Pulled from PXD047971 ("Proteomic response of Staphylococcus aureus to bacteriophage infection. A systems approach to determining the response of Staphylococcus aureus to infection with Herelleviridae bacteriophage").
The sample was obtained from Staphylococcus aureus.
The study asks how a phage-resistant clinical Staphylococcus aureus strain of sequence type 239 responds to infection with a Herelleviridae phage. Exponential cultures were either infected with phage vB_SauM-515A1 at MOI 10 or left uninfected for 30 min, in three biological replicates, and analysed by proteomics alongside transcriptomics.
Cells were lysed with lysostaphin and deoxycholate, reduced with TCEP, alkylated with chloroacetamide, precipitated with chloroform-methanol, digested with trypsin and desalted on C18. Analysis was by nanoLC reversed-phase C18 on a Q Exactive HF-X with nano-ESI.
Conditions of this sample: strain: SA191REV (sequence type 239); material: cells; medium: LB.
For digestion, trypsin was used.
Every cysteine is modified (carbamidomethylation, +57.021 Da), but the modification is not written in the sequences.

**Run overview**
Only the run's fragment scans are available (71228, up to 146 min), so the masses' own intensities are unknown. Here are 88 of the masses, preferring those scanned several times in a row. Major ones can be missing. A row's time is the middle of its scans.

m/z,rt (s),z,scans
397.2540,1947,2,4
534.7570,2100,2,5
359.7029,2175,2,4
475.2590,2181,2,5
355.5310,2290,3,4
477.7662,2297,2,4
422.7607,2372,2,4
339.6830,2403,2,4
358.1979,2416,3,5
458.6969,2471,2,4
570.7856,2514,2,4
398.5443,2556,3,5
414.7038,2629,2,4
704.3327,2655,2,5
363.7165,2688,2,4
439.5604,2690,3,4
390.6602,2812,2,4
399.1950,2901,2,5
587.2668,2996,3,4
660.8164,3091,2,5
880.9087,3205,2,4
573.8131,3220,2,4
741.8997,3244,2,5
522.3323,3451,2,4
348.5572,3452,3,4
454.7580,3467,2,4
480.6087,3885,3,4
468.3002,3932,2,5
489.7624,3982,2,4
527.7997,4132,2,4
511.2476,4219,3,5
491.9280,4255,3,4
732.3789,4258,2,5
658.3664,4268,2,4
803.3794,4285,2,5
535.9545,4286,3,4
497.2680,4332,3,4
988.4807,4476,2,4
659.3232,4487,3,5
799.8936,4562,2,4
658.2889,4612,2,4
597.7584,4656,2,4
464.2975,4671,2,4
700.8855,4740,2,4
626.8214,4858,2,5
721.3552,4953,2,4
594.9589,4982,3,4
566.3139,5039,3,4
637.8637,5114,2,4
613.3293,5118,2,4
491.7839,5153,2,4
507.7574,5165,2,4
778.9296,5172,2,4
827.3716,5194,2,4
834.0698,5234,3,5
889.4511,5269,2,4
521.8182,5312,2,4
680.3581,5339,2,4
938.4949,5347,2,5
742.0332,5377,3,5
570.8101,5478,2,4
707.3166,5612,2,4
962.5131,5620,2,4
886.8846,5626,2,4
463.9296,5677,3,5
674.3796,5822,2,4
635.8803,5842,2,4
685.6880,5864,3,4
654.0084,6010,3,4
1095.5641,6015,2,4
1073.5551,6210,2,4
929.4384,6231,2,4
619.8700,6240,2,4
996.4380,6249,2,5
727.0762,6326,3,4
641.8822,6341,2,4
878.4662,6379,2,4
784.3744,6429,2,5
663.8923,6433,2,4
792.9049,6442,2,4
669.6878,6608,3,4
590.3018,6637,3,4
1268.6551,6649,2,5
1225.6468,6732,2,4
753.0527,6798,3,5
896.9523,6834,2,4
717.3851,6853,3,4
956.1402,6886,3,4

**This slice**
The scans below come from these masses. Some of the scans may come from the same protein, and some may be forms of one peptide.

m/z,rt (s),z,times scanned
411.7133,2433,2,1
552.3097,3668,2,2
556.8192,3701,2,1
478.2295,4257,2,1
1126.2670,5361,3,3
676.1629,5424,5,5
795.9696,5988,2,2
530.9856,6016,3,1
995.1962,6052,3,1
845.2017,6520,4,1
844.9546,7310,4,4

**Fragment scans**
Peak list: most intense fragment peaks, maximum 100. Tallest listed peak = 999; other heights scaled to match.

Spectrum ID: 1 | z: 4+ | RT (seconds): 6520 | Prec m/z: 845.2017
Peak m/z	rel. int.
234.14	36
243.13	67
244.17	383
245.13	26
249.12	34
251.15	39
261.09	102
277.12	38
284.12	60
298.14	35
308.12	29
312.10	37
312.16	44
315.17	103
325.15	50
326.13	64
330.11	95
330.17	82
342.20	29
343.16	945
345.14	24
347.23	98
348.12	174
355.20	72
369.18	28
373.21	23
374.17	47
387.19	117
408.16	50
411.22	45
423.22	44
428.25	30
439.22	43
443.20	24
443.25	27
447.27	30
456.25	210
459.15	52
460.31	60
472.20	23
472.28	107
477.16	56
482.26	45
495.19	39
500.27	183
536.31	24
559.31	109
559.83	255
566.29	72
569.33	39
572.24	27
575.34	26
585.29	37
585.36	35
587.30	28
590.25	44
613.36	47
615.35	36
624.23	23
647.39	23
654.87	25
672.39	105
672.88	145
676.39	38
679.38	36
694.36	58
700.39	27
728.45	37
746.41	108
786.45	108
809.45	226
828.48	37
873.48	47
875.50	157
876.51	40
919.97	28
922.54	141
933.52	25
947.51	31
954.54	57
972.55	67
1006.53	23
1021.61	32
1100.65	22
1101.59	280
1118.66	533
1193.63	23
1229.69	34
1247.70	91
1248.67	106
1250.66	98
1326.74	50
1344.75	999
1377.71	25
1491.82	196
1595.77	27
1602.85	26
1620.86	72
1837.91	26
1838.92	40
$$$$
Explained peaks: y(23)+++ (873.48), b(4) (387.19), b(5) (500.27), b(6) (587.30), y(3)-H2O (315.17), b(4)-H2O (369.18), b(5)-H2O (482.26), a(5) (472.28), a(6) (559.31)
Shortlist:
- EGVTLSDGKVKPAILTYIDNQTSHVTIYEGK picked at isotope +1	unlikely
- HQKPTQLNPEGGILETEAAIHVSNVQLLDPK picked at isotope +1	unlikely
- HQKPTQLNPEGGILETEAAIHVSN[+0.9840]VQLLDPK	unlikely
- HQKPTQLNPEGGILETEAAIHVSNVQ[+0.9840]LLDPK	unlikely

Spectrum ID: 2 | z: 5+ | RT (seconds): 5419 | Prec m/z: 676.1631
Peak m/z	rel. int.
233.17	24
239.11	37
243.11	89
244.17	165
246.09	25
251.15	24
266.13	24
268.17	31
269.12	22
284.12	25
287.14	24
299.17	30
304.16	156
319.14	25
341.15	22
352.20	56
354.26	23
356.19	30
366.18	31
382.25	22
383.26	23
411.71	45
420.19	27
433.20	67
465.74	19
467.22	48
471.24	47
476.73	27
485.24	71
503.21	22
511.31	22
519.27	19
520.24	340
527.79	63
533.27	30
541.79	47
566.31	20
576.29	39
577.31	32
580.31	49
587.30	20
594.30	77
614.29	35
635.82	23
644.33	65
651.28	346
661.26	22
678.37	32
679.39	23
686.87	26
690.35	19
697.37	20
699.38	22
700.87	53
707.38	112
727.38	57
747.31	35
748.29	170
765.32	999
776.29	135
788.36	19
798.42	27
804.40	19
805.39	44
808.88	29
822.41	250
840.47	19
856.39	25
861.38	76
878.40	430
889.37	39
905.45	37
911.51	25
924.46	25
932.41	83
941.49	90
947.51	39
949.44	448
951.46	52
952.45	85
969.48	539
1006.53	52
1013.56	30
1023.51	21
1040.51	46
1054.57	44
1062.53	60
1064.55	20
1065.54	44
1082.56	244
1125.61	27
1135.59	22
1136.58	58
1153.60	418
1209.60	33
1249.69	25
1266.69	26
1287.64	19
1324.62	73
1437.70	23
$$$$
Explained peaks: y(2) (244.17), y(9) (1013.56), y(11) (1249.69), b(2) (266.13), b(8) (947.51), b(10)++ (587.30), b(12) (1287.64), b(12)++ (644.33), b(13)++ (700.87), b(20)++ (1064.55), b(8)-NH3++ (465.74), b(12)-NH3++ (635.82)
Shortlist:
- HQKPTQLNPEGGILETEAAIHVSNVQLLDPK	probable

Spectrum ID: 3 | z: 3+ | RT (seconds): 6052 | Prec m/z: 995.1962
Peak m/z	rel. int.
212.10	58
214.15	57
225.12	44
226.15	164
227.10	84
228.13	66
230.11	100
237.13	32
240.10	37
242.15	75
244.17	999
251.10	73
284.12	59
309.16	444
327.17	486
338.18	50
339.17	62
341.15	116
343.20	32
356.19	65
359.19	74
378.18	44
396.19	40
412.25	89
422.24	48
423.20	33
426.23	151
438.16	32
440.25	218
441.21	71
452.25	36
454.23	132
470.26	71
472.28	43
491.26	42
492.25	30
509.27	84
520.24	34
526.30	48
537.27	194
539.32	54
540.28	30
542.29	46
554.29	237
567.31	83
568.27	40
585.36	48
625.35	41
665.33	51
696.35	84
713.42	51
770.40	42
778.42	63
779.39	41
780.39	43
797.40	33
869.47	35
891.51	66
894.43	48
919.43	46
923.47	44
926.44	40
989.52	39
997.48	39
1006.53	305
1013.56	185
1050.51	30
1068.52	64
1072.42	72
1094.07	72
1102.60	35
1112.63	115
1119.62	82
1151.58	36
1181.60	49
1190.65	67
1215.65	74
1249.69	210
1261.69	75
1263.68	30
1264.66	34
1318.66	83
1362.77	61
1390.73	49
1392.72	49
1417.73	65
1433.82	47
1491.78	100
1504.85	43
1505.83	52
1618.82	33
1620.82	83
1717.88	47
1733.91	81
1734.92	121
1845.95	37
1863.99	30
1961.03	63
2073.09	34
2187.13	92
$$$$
Compared with scan 2, this peptide measures about 393.21 Da lighter. Shared peaks include that scan's y(2), y(9) and y(11). Shifted by that mass: scan 2's b(8) to 554.29 (b(5) here), b(12) to 894.43 (b(9) here).
Explained peaks: y(2) (244.17), y(3) (359.19), y(4) (472.28), y(5) (585.36), y(6) (713.42), y(9) (1013.56), y(10) (1112.63), y(11) (1249.69), y(11)++ (625.35), y(12) (1362.77), y(13) (1433.82), y(14) (1504.85), y(17) (1863.99), y(21)++ (1102.60), y(23)++ (1215.65), b(3) (327.17), b(4) (440.25), b(5) (554.29), b(7) (780.39), b(9) (894.43), y(2)-H2O (226.15), b(3)-H2O (309.16), b(4)-H2O (422.24), b(5)-NH3 (537.27), b(17)-NH3 (1717.88), a(4) (412.25), a(5) (526.30), p-NH3+++ (989.52), int(NP) (212.10), int(QL-CO) (214.15), int(PE) (227.10), int(LN) (228.13), int(TQ) (230.11), int(HV) (237.13), int(QL) (242.15), int(PEG) (284.12), int(NPE) (341.15), int(TQL) (343.20), int(QLN) (356.19), int(LNPE) (454.23), int(QLLD) (470.26), int(PEGGIL) (567.31)
Shortlist:
- PTQLNPEGGILETEAAIHVSNVQLLDPK	confident

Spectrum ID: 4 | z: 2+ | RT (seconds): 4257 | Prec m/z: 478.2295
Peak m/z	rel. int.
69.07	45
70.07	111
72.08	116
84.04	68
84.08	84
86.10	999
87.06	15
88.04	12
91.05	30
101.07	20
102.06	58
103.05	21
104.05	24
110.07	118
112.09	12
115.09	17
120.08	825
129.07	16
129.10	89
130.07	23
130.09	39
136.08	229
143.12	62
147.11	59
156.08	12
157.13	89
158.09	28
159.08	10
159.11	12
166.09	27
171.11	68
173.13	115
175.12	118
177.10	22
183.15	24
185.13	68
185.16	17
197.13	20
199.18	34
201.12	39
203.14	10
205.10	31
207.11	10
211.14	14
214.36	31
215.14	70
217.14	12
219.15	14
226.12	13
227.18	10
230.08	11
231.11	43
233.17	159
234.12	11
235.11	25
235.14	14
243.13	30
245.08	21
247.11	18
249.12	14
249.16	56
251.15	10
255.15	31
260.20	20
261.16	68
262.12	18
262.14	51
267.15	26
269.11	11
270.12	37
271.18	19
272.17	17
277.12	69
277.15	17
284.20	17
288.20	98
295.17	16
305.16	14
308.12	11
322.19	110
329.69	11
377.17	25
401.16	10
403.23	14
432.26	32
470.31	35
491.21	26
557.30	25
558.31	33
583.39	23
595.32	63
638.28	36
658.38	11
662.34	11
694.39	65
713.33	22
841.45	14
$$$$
Explained peaks: y(1) (147.11), y(2) (262.14), y(3) (377.17), y(4) (491.21), y(5) (638.28), b(2) (205.10), y(1)-H2O (129.10), y(1)-NH3 (130.09), a(2) (177.10), K-NH3 immonium (84.08), L/I immonium (86.10), N immonium (87.06), D immonium (88.04), F immonium (120.08)
Shortlist:
- FGIFNDDK	confident

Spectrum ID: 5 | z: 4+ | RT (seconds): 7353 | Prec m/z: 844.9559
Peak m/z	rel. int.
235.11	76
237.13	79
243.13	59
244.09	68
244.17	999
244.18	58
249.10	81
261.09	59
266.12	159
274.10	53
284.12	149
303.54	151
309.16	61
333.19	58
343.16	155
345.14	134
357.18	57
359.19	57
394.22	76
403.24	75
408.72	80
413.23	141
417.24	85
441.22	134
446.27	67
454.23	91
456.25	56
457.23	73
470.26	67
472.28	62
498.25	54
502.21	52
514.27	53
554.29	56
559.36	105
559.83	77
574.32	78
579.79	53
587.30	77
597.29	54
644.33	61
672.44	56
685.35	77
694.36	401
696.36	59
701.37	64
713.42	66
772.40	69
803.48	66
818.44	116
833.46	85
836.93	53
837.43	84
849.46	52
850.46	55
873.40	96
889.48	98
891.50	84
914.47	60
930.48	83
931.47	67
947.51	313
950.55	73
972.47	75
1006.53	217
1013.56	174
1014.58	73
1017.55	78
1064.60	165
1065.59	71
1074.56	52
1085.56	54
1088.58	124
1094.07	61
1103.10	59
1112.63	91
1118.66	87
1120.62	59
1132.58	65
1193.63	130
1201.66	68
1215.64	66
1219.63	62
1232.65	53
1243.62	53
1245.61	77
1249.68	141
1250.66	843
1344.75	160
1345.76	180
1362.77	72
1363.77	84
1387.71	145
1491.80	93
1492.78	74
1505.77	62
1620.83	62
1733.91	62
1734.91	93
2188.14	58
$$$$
Same neutral mass as scan 2, in a different charge state, but 32 min later. Recurring here: scan 2's b(2), b(8), b(10)++, b(12)++, y(2), y(9) and y(11).
Explained peaks: y(2) (244.17), y(3) (359.19), y(4) (472.28), y(6) (713.42), y(9) (1013.56), y(10) (1112.63), y(11) (1249.68), y(12) (1362.77), y(16) (1734.91), y(23)++ (1215.64), b(2) (266.12), b(3) (394.22), b(7) (833.46), b(7)++ (417.24), b(8) (947.51), b(10)++ (587.30), b(12)++ (644.33), b(26)+++ (931.47), y(11)-NH3 (1232.65), y(12)-H2O (1344.75), y(12)-NH3 (1345.76), y(20)-NH3++ (1065.59), y(21)-NH3++ (1094.07), b(2)-NH3 (249.10), b(4)-H2O++ (237.13), b(5)-H2O (574.32), b(7)-NH3++ (408.72), b(8)-NH3 (930.48), b(9)-NH3++ (514.27), b(26)-H2O++ (1387.71), int(EGG) (244.09), int(PEG) (284.12), int(EGGI) (357.18), int(LNPE) (454.23), int(QLLD) (470.26), int(PTQLN) (554.29), y(12) isotope (1363.77)
Shortlist:
- HQKPTQLNPEGGILETEAAIHVSNVQLLDPK	confident

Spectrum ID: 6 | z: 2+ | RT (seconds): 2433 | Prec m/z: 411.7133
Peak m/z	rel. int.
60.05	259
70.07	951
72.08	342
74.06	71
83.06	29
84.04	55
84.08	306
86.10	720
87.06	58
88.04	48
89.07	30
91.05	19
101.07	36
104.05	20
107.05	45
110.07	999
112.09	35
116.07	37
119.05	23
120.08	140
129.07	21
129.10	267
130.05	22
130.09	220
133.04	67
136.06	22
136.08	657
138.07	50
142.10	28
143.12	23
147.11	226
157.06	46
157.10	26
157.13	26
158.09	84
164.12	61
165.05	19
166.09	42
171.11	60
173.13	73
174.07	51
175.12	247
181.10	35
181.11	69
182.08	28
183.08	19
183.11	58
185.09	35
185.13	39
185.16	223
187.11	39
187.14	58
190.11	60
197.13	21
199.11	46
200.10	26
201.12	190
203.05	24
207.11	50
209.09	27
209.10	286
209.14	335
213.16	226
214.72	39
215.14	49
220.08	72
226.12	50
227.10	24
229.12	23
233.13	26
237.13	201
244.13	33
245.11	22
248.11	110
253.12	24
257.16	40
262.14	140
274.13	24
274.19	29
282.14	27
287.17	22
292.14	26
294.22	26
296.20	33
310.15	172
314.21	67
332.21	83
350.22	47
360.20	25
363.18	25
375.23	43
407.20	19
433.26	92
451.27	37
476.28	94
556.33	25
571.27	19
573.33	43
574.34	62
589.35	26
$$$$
Explained peaks: none made
Shortlist: no peptide assigned
A peptide near this m/z would explain some peaks: HATPYSPTTVR [z=3] - y(1) (175.12), b(2) (209.10), y(2) (274.19), b(3) (310.15), y(3) (375.23), b(4) (407.20), y(4) (476.28), y(5) (573.33)

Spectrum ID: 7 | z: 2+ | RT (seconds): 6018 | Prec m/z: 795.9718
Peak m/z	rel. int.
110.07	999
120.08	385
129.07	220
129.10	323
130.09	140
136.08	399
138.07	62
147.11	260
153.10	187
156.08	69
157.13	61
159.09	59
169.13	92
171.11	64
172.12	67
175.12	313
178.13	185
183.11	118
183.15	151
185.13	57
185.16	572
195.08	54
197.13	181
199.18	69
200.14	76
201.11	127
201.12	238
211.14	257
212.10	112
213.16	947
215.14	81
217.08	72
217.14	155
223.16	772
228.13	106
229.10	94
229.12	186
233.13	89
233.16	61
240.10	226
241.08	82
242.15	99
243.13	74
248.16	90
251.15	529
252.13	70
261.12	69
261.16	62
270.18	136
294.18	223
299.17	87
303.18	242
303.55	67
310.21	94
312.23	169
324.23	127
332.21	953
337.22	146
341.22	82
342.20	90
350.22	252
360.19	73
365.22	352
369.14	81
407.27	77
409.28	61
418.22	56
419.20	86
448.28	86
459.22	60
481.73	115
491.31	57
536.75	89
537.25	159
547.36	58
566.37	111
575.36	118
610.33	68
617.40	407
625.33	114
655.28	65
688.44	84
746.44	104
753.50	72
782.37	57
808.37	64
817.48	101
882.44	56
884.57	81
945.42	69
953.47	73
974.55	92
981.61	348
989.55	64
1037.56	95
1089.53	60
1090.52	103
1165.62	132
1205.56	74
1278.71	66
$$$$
Explained peaks: y(1) (147.11), y(2) (294.18), y(3) (407.27), y(5) (617.40), y(8) (884.57), y(9) (981.61), y(9)++ (491.31), b(2) (251.15), b(3) (350.22), b(5) (610.33), b(9) (974.55), y(1)-H2O (129.10), y(1)-NH3 (130.09), b(3)-H2O (332.21), a(2) (223.16), int(PPG) (252.13), int(IVP) (310.21), int(IPI) (324.23), int(VPY) (360.19), int(PPGI) (365.22), int(PPGIPI) (575.36), int(PYPPGI) (625.33), H immonium (110.07), F immonium (120.08), Y immonium (136.08)
Shortlist:
- HIVPYPPGIPIIFK	confident
Likely co-fragmented peptide: VLVLGAGYAGLQTVTK [z=2] - b(2) (213.16), y(2) (248.16), b(3) (312.23), y(4) (448.28), y(7) (746.44), y(8) (817.48), y(10) (1037.56), y(12) (1165.62), y(13) (1278.71)

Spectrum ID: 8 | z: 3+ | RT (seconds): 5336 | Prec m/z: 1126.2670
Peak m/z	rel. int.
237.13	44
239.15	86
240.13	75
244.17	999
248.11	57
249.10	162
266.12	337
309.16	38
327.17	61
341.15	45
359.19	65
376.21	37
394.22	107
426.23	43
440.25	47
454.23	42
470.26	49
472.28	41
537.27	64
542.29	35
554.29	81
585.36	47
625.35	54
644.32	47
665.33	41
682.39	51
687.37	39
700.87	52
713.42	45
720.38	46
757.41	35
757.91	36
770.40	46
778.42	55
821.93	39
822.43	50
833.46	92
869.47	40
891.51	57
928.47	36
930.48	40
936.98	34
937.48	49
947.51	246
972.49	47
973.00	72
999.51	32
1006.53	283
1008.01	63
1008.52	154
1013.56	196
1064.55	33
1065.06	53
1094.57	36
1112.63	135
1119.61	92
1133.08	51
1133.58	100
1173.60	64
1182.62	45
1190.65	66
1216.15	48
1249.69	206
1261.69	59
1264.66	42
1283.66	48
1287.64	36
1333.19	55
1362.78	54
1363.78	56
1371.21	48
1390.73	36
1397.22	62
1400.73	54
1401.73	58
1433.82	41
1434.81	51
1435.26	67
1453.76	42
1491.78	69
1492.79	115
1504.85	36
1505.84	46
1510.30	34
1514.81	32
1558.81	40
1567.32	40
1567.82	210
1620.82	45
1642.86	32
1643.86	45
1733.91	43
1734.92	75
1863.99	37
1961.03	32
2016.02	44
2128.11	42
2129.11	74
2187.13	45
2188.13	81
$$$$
The same neutral mass as scan 2, in a different charge state. Shared peaks include that scan's b(8), b(12), b(12)++, b(13)++, b(20)++, y(2), y(9) and y(11).
Explained peaks: y(2) (244.17), y(3) (359.19), y(4) (472.28), y(5) (585.36), y(6) (713.42), y(9) (1013.56), y(10) (1112.63), y(11) (1249.69), y(11)++ (625.35), y(12) (1362.78), y(13) (1433.82), y(14) (1504.85), y(17) (1863.99), b(2) (266.12), b(3) (394.22), b(6) (720.38), b(7) (833.46), b(8) (947.51), b(10) (1173.60), b(12) (1287.64), b(12)++ (644.32), b(13) (1400.73), b(13)++ (700.87), b(14)++ (757.41), b(15) (1642.86), b(15)++ (821.93), b(17)++ (936.98), b(18)++ (972.49), b(19)++ (1008.01), b(20) (2128.11), b(20)++ (1064.55), b(21)++ (1133.08), b(22)++ (1182.62), b(29)++ (1567.32), y(27)-NH3++ (1435.26), b(2)-H2O (248.11), b(2)-NH3 (249.10), b(3)-H2O (376.21), b(4)-H2O++ (237.13), b(8)-NH3 (930.48), b(17)-NH3++ (928.47), b(19)-NH3++ (999.51), b(29)-NH3++ (1558.81), int(PTQ-H2O) (309.16), int(PTQ) (327.17), int(NPE) (341.15), int(PTQL) (440.25), int(LNPE) (454.23), int(QLLD) (470.26), int(PTQLN) (554.29), b(14)++ isotope (757.91), b(15)++ isotope (822.43), b(17)++ isotope (937.48), b(18)++ isotope (973.00), b(20)++ isotope (1065.06), b(21)++ isotope (1133.58), y(12) isotope (1363.78), b(13) isotope (1401.73), y(13) isotope (1434.81), b(15) isotope (1643.86), b(20) isotope (2129.11)
Shortlist:
- HQKPTQLNPEGGILETEAAIHVSNVQLLDPK	confident

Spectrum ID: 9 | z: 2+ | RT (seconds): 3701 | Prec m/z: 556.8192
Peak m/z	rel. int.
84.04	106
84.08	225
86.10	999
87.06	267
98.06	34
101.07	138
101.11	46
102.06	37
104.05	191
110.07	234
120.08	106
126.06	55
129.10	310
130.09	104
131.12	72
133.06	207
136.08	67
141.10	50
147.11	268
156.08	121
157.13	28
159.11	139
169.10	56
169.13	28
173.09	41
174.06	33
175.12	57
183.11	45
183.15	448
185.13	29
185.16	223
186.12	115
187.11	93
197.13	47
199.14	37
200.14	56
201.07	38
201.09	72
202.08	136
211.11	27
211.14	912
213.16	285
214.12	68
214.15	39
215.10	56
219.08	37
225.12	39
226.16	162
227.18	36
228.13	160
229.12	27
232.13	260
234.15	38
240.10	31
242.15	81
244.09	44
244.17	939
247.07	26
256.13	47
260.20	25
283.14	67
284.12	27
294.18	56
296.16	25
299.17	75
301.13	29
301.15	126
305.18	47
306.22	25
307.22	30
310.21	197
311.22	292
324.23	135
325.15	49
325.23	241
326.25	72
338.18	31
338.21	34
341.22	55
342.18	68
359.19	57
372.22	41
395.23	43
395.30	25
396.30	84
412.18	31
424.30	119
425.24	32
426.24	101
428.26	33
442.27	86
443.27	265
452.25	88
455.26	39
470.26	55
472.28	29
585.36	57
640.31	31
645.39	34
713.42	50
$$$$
Compared with scan 3, this peptide measures about 1870.94 Da lighter. Shared peaks include scan 3's y(2), y(3), y(4), y(5) and y(6).
Explained peaks: y(1) (147.11), y(2) (244.17), y(3) (359.19), y(4) (472.28), y(5) (585.36), y(6) (713.42), b(2) (187.11), b(3) (301.15), y(1)-H2O (129.10), y(1)-NH3 (130.09), y(2)-H2O (226.16), b(2)-H2O (169.10), b(3)-H2O (283.14), b(3)-NH3 (284.12), a(2) (159.11), int(VQL) (341.22), int(NVQ) (342.18), int(NVQL) (455.26), int(QLLD) (470.26), Q-NH3 immonium (84.04), K-NH3 immonium (84.08), L/I immonium (86.10), N immonium (87.06), Q immonium (101.07), K immonium (101.11)
Shortlist:
- VSNVQLLDPK	confident

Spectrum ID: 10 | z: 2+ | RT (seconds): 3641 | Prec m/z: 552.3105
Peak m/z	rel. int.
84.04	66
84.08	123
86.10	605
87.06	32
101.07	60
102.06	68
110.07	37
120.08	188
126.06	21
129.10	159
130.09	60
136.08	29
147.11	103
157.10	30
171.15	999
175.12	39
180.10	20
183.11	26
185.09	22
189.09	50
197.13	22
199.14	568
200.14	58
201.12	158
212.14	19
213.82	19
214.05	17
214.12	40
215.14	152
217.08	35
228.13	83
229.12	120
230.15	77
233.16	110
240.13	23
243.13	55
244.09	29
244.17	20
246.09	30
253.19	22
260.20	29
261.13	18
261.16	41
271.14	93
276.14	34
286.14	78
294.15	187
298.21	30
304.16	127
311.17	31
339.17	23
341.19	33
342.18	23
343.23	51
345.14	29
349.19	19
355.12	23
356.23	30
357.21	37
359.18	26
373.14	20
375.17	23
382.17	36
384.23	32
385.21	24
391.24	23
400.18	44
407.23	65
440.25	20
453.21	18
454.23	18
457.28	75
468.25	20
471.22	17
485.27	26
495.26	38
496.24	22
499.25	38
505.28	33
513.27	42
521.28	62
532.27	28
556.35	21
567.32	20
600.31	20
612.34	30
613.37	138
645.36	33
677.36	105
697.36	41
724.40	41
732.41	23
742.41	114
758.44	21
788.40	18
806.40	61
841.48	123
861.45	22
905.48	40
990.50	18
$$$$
Explained peaks: y(1) (147.11), y(2) (294.15), y(3) (407.23), y(4) (521.28), y(6) (677.36), y(7) (806.40), y(8) (905.48), b(2) (199.14), b(3) (298.21), y(1)-H2O (129.10), y(1)-NH3 (130.09), y(2)-CH4SO (230.15), y(2)-H2O (276.14), y(3)-CH4SO (343.23), y(4)-CH4SO (457.28), y(5)-CH4SO (556.35), y(6)-CH4SO (613.37), y(7)-CH4SO (742.41), y(7)-H2O (788.40), y(8)-CH4SO (841.48), a(2) (171.15), int(GV) (157.10), int(NI-CO) (200.14), int(VE-CO) (201.12), int(VN) (214.12), int(NI) (228.13), int(VE) (229.12), int(IM[+15.9949]) (261.13), int(GVN) (271.14), int(VEG) (286.14), int(NIM[+15.9949]) (375.17), int(GVNI) (384.23), int(VVEG) (385.21), int(EGVN) (400.18), E-H2O immonium (84.04), K-NH3 immonium (84.08), L/I immonium (86.10), N immonium (87.06), E immonium (102.06)
Shortlist:
- VVVEGVNIM[+15.9949]K	confident
Likely co-fragmented peptide: FLFPSATHGK [z=2] - b(2) (261.16), y(3) (341.19), b(4) (505.28), y(6) (600.31), y(7) (697.36)

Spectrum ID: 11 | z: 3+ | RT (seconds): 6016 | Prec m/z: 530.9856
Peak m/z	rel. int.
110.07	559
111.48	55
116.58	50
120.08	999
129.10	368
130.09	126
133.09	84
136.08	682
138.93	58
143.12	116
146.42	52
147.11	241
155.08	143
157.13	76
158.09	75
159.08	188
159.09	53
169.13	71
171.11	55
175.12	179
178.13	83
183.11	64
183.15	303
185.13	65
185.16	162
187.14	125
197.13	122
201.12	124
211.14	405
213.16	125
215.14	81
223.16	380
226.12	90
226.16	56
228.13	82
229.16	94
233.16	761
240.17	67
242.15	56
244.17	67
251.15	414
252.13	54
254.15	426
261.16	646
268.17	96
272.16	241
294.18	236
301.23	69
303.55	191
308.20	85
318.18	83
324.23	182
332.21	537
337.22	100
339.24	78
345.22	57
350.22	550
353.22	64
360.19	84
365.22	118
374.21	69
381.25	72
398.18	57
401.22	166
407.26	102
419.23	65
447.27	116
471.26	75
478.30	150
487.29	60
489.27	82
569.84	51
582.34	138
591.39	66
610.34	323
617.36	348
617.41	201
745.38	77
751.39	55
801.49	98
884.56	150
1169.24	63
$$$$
Same neutral mass as scan 7, at another charge and at about the same time. Shared peaks include scan 7's b(2), b(3), b(5), y(1), y(2), y(3), y(5) and y(8).
Explained peaks: y(1) (147.11), y(2) (294.18), y(3) (407.26), y(5) (617.41), y(8) (884.56), b(2) (251.15), b(3) (350.22), b(4) (447.27), b(5) (610.34), y(1)-H2O (129.10), y(1)-NH3 (130.09), b(3)-H2O (332.21), a(2) (223.16), a(5) (582.34), int(PPG) (252.13), int(PGI) (268.17), int(IPI) (324.23), int(VPY) (360.19), int(PPGI) (365.22), int(GIPI) (381.25), int(PGIPI) (478.30), int(PGIPII) (591.39), H immonium (110.07), F immonium (120.08), Y immonium (136.08)
Shortlist:
- HIVPYPPGIPIIFK	confident

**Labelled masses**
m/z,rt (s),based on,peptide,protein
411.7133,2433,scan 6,unassigned,-
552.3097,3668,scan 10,VVVEGVNIM[+15.9949]K,rplX
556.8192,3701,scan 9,VSNVQLLDPK,rplX
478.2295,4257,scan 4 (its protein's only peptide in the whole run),FGIFNDDK,nreA (rests on one peptide)
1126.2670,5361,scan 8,HQKPTQLNPEGGILETEAAIHVSNVQLLDPK,rplX
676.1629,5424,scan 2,HQKPTQLNPEGGILETEAAIHVSNVQLLDPK,rplX
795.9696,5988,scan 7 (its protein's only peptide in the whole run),HIVPYPPGIPIIFK,Arginine decarboxylase / Lysine decarboxylase (A0A2X2JWL0) (rests on one peptide)
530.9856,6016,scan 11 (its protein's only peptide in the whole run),HIVPYPPGIPIIFK,Arginine decarboxylase / Lysine decarboxylase (A0A2X2JWL0) (rests on one peptide)
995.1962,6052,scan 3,PTQLNPEGGILETEAAIHVSNVQLLDPK,rplX
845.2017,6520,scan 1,EGVTLSDGKVKPAILTYIDNQTSHVTIYEGK picked at isotope +1 (only a guess),-
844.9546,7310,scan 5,HQKPTQLNPEGGILETEAAIHVSNVQLLDPK,rplX

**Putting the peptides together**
- Scans 2, 3, 5, 8, 9 and 10: 4 peptides of Large ribosomal subunit protein uL24 (rplX, P60734). These scans cover residues 33-42 and 44-74 of its 105 residues.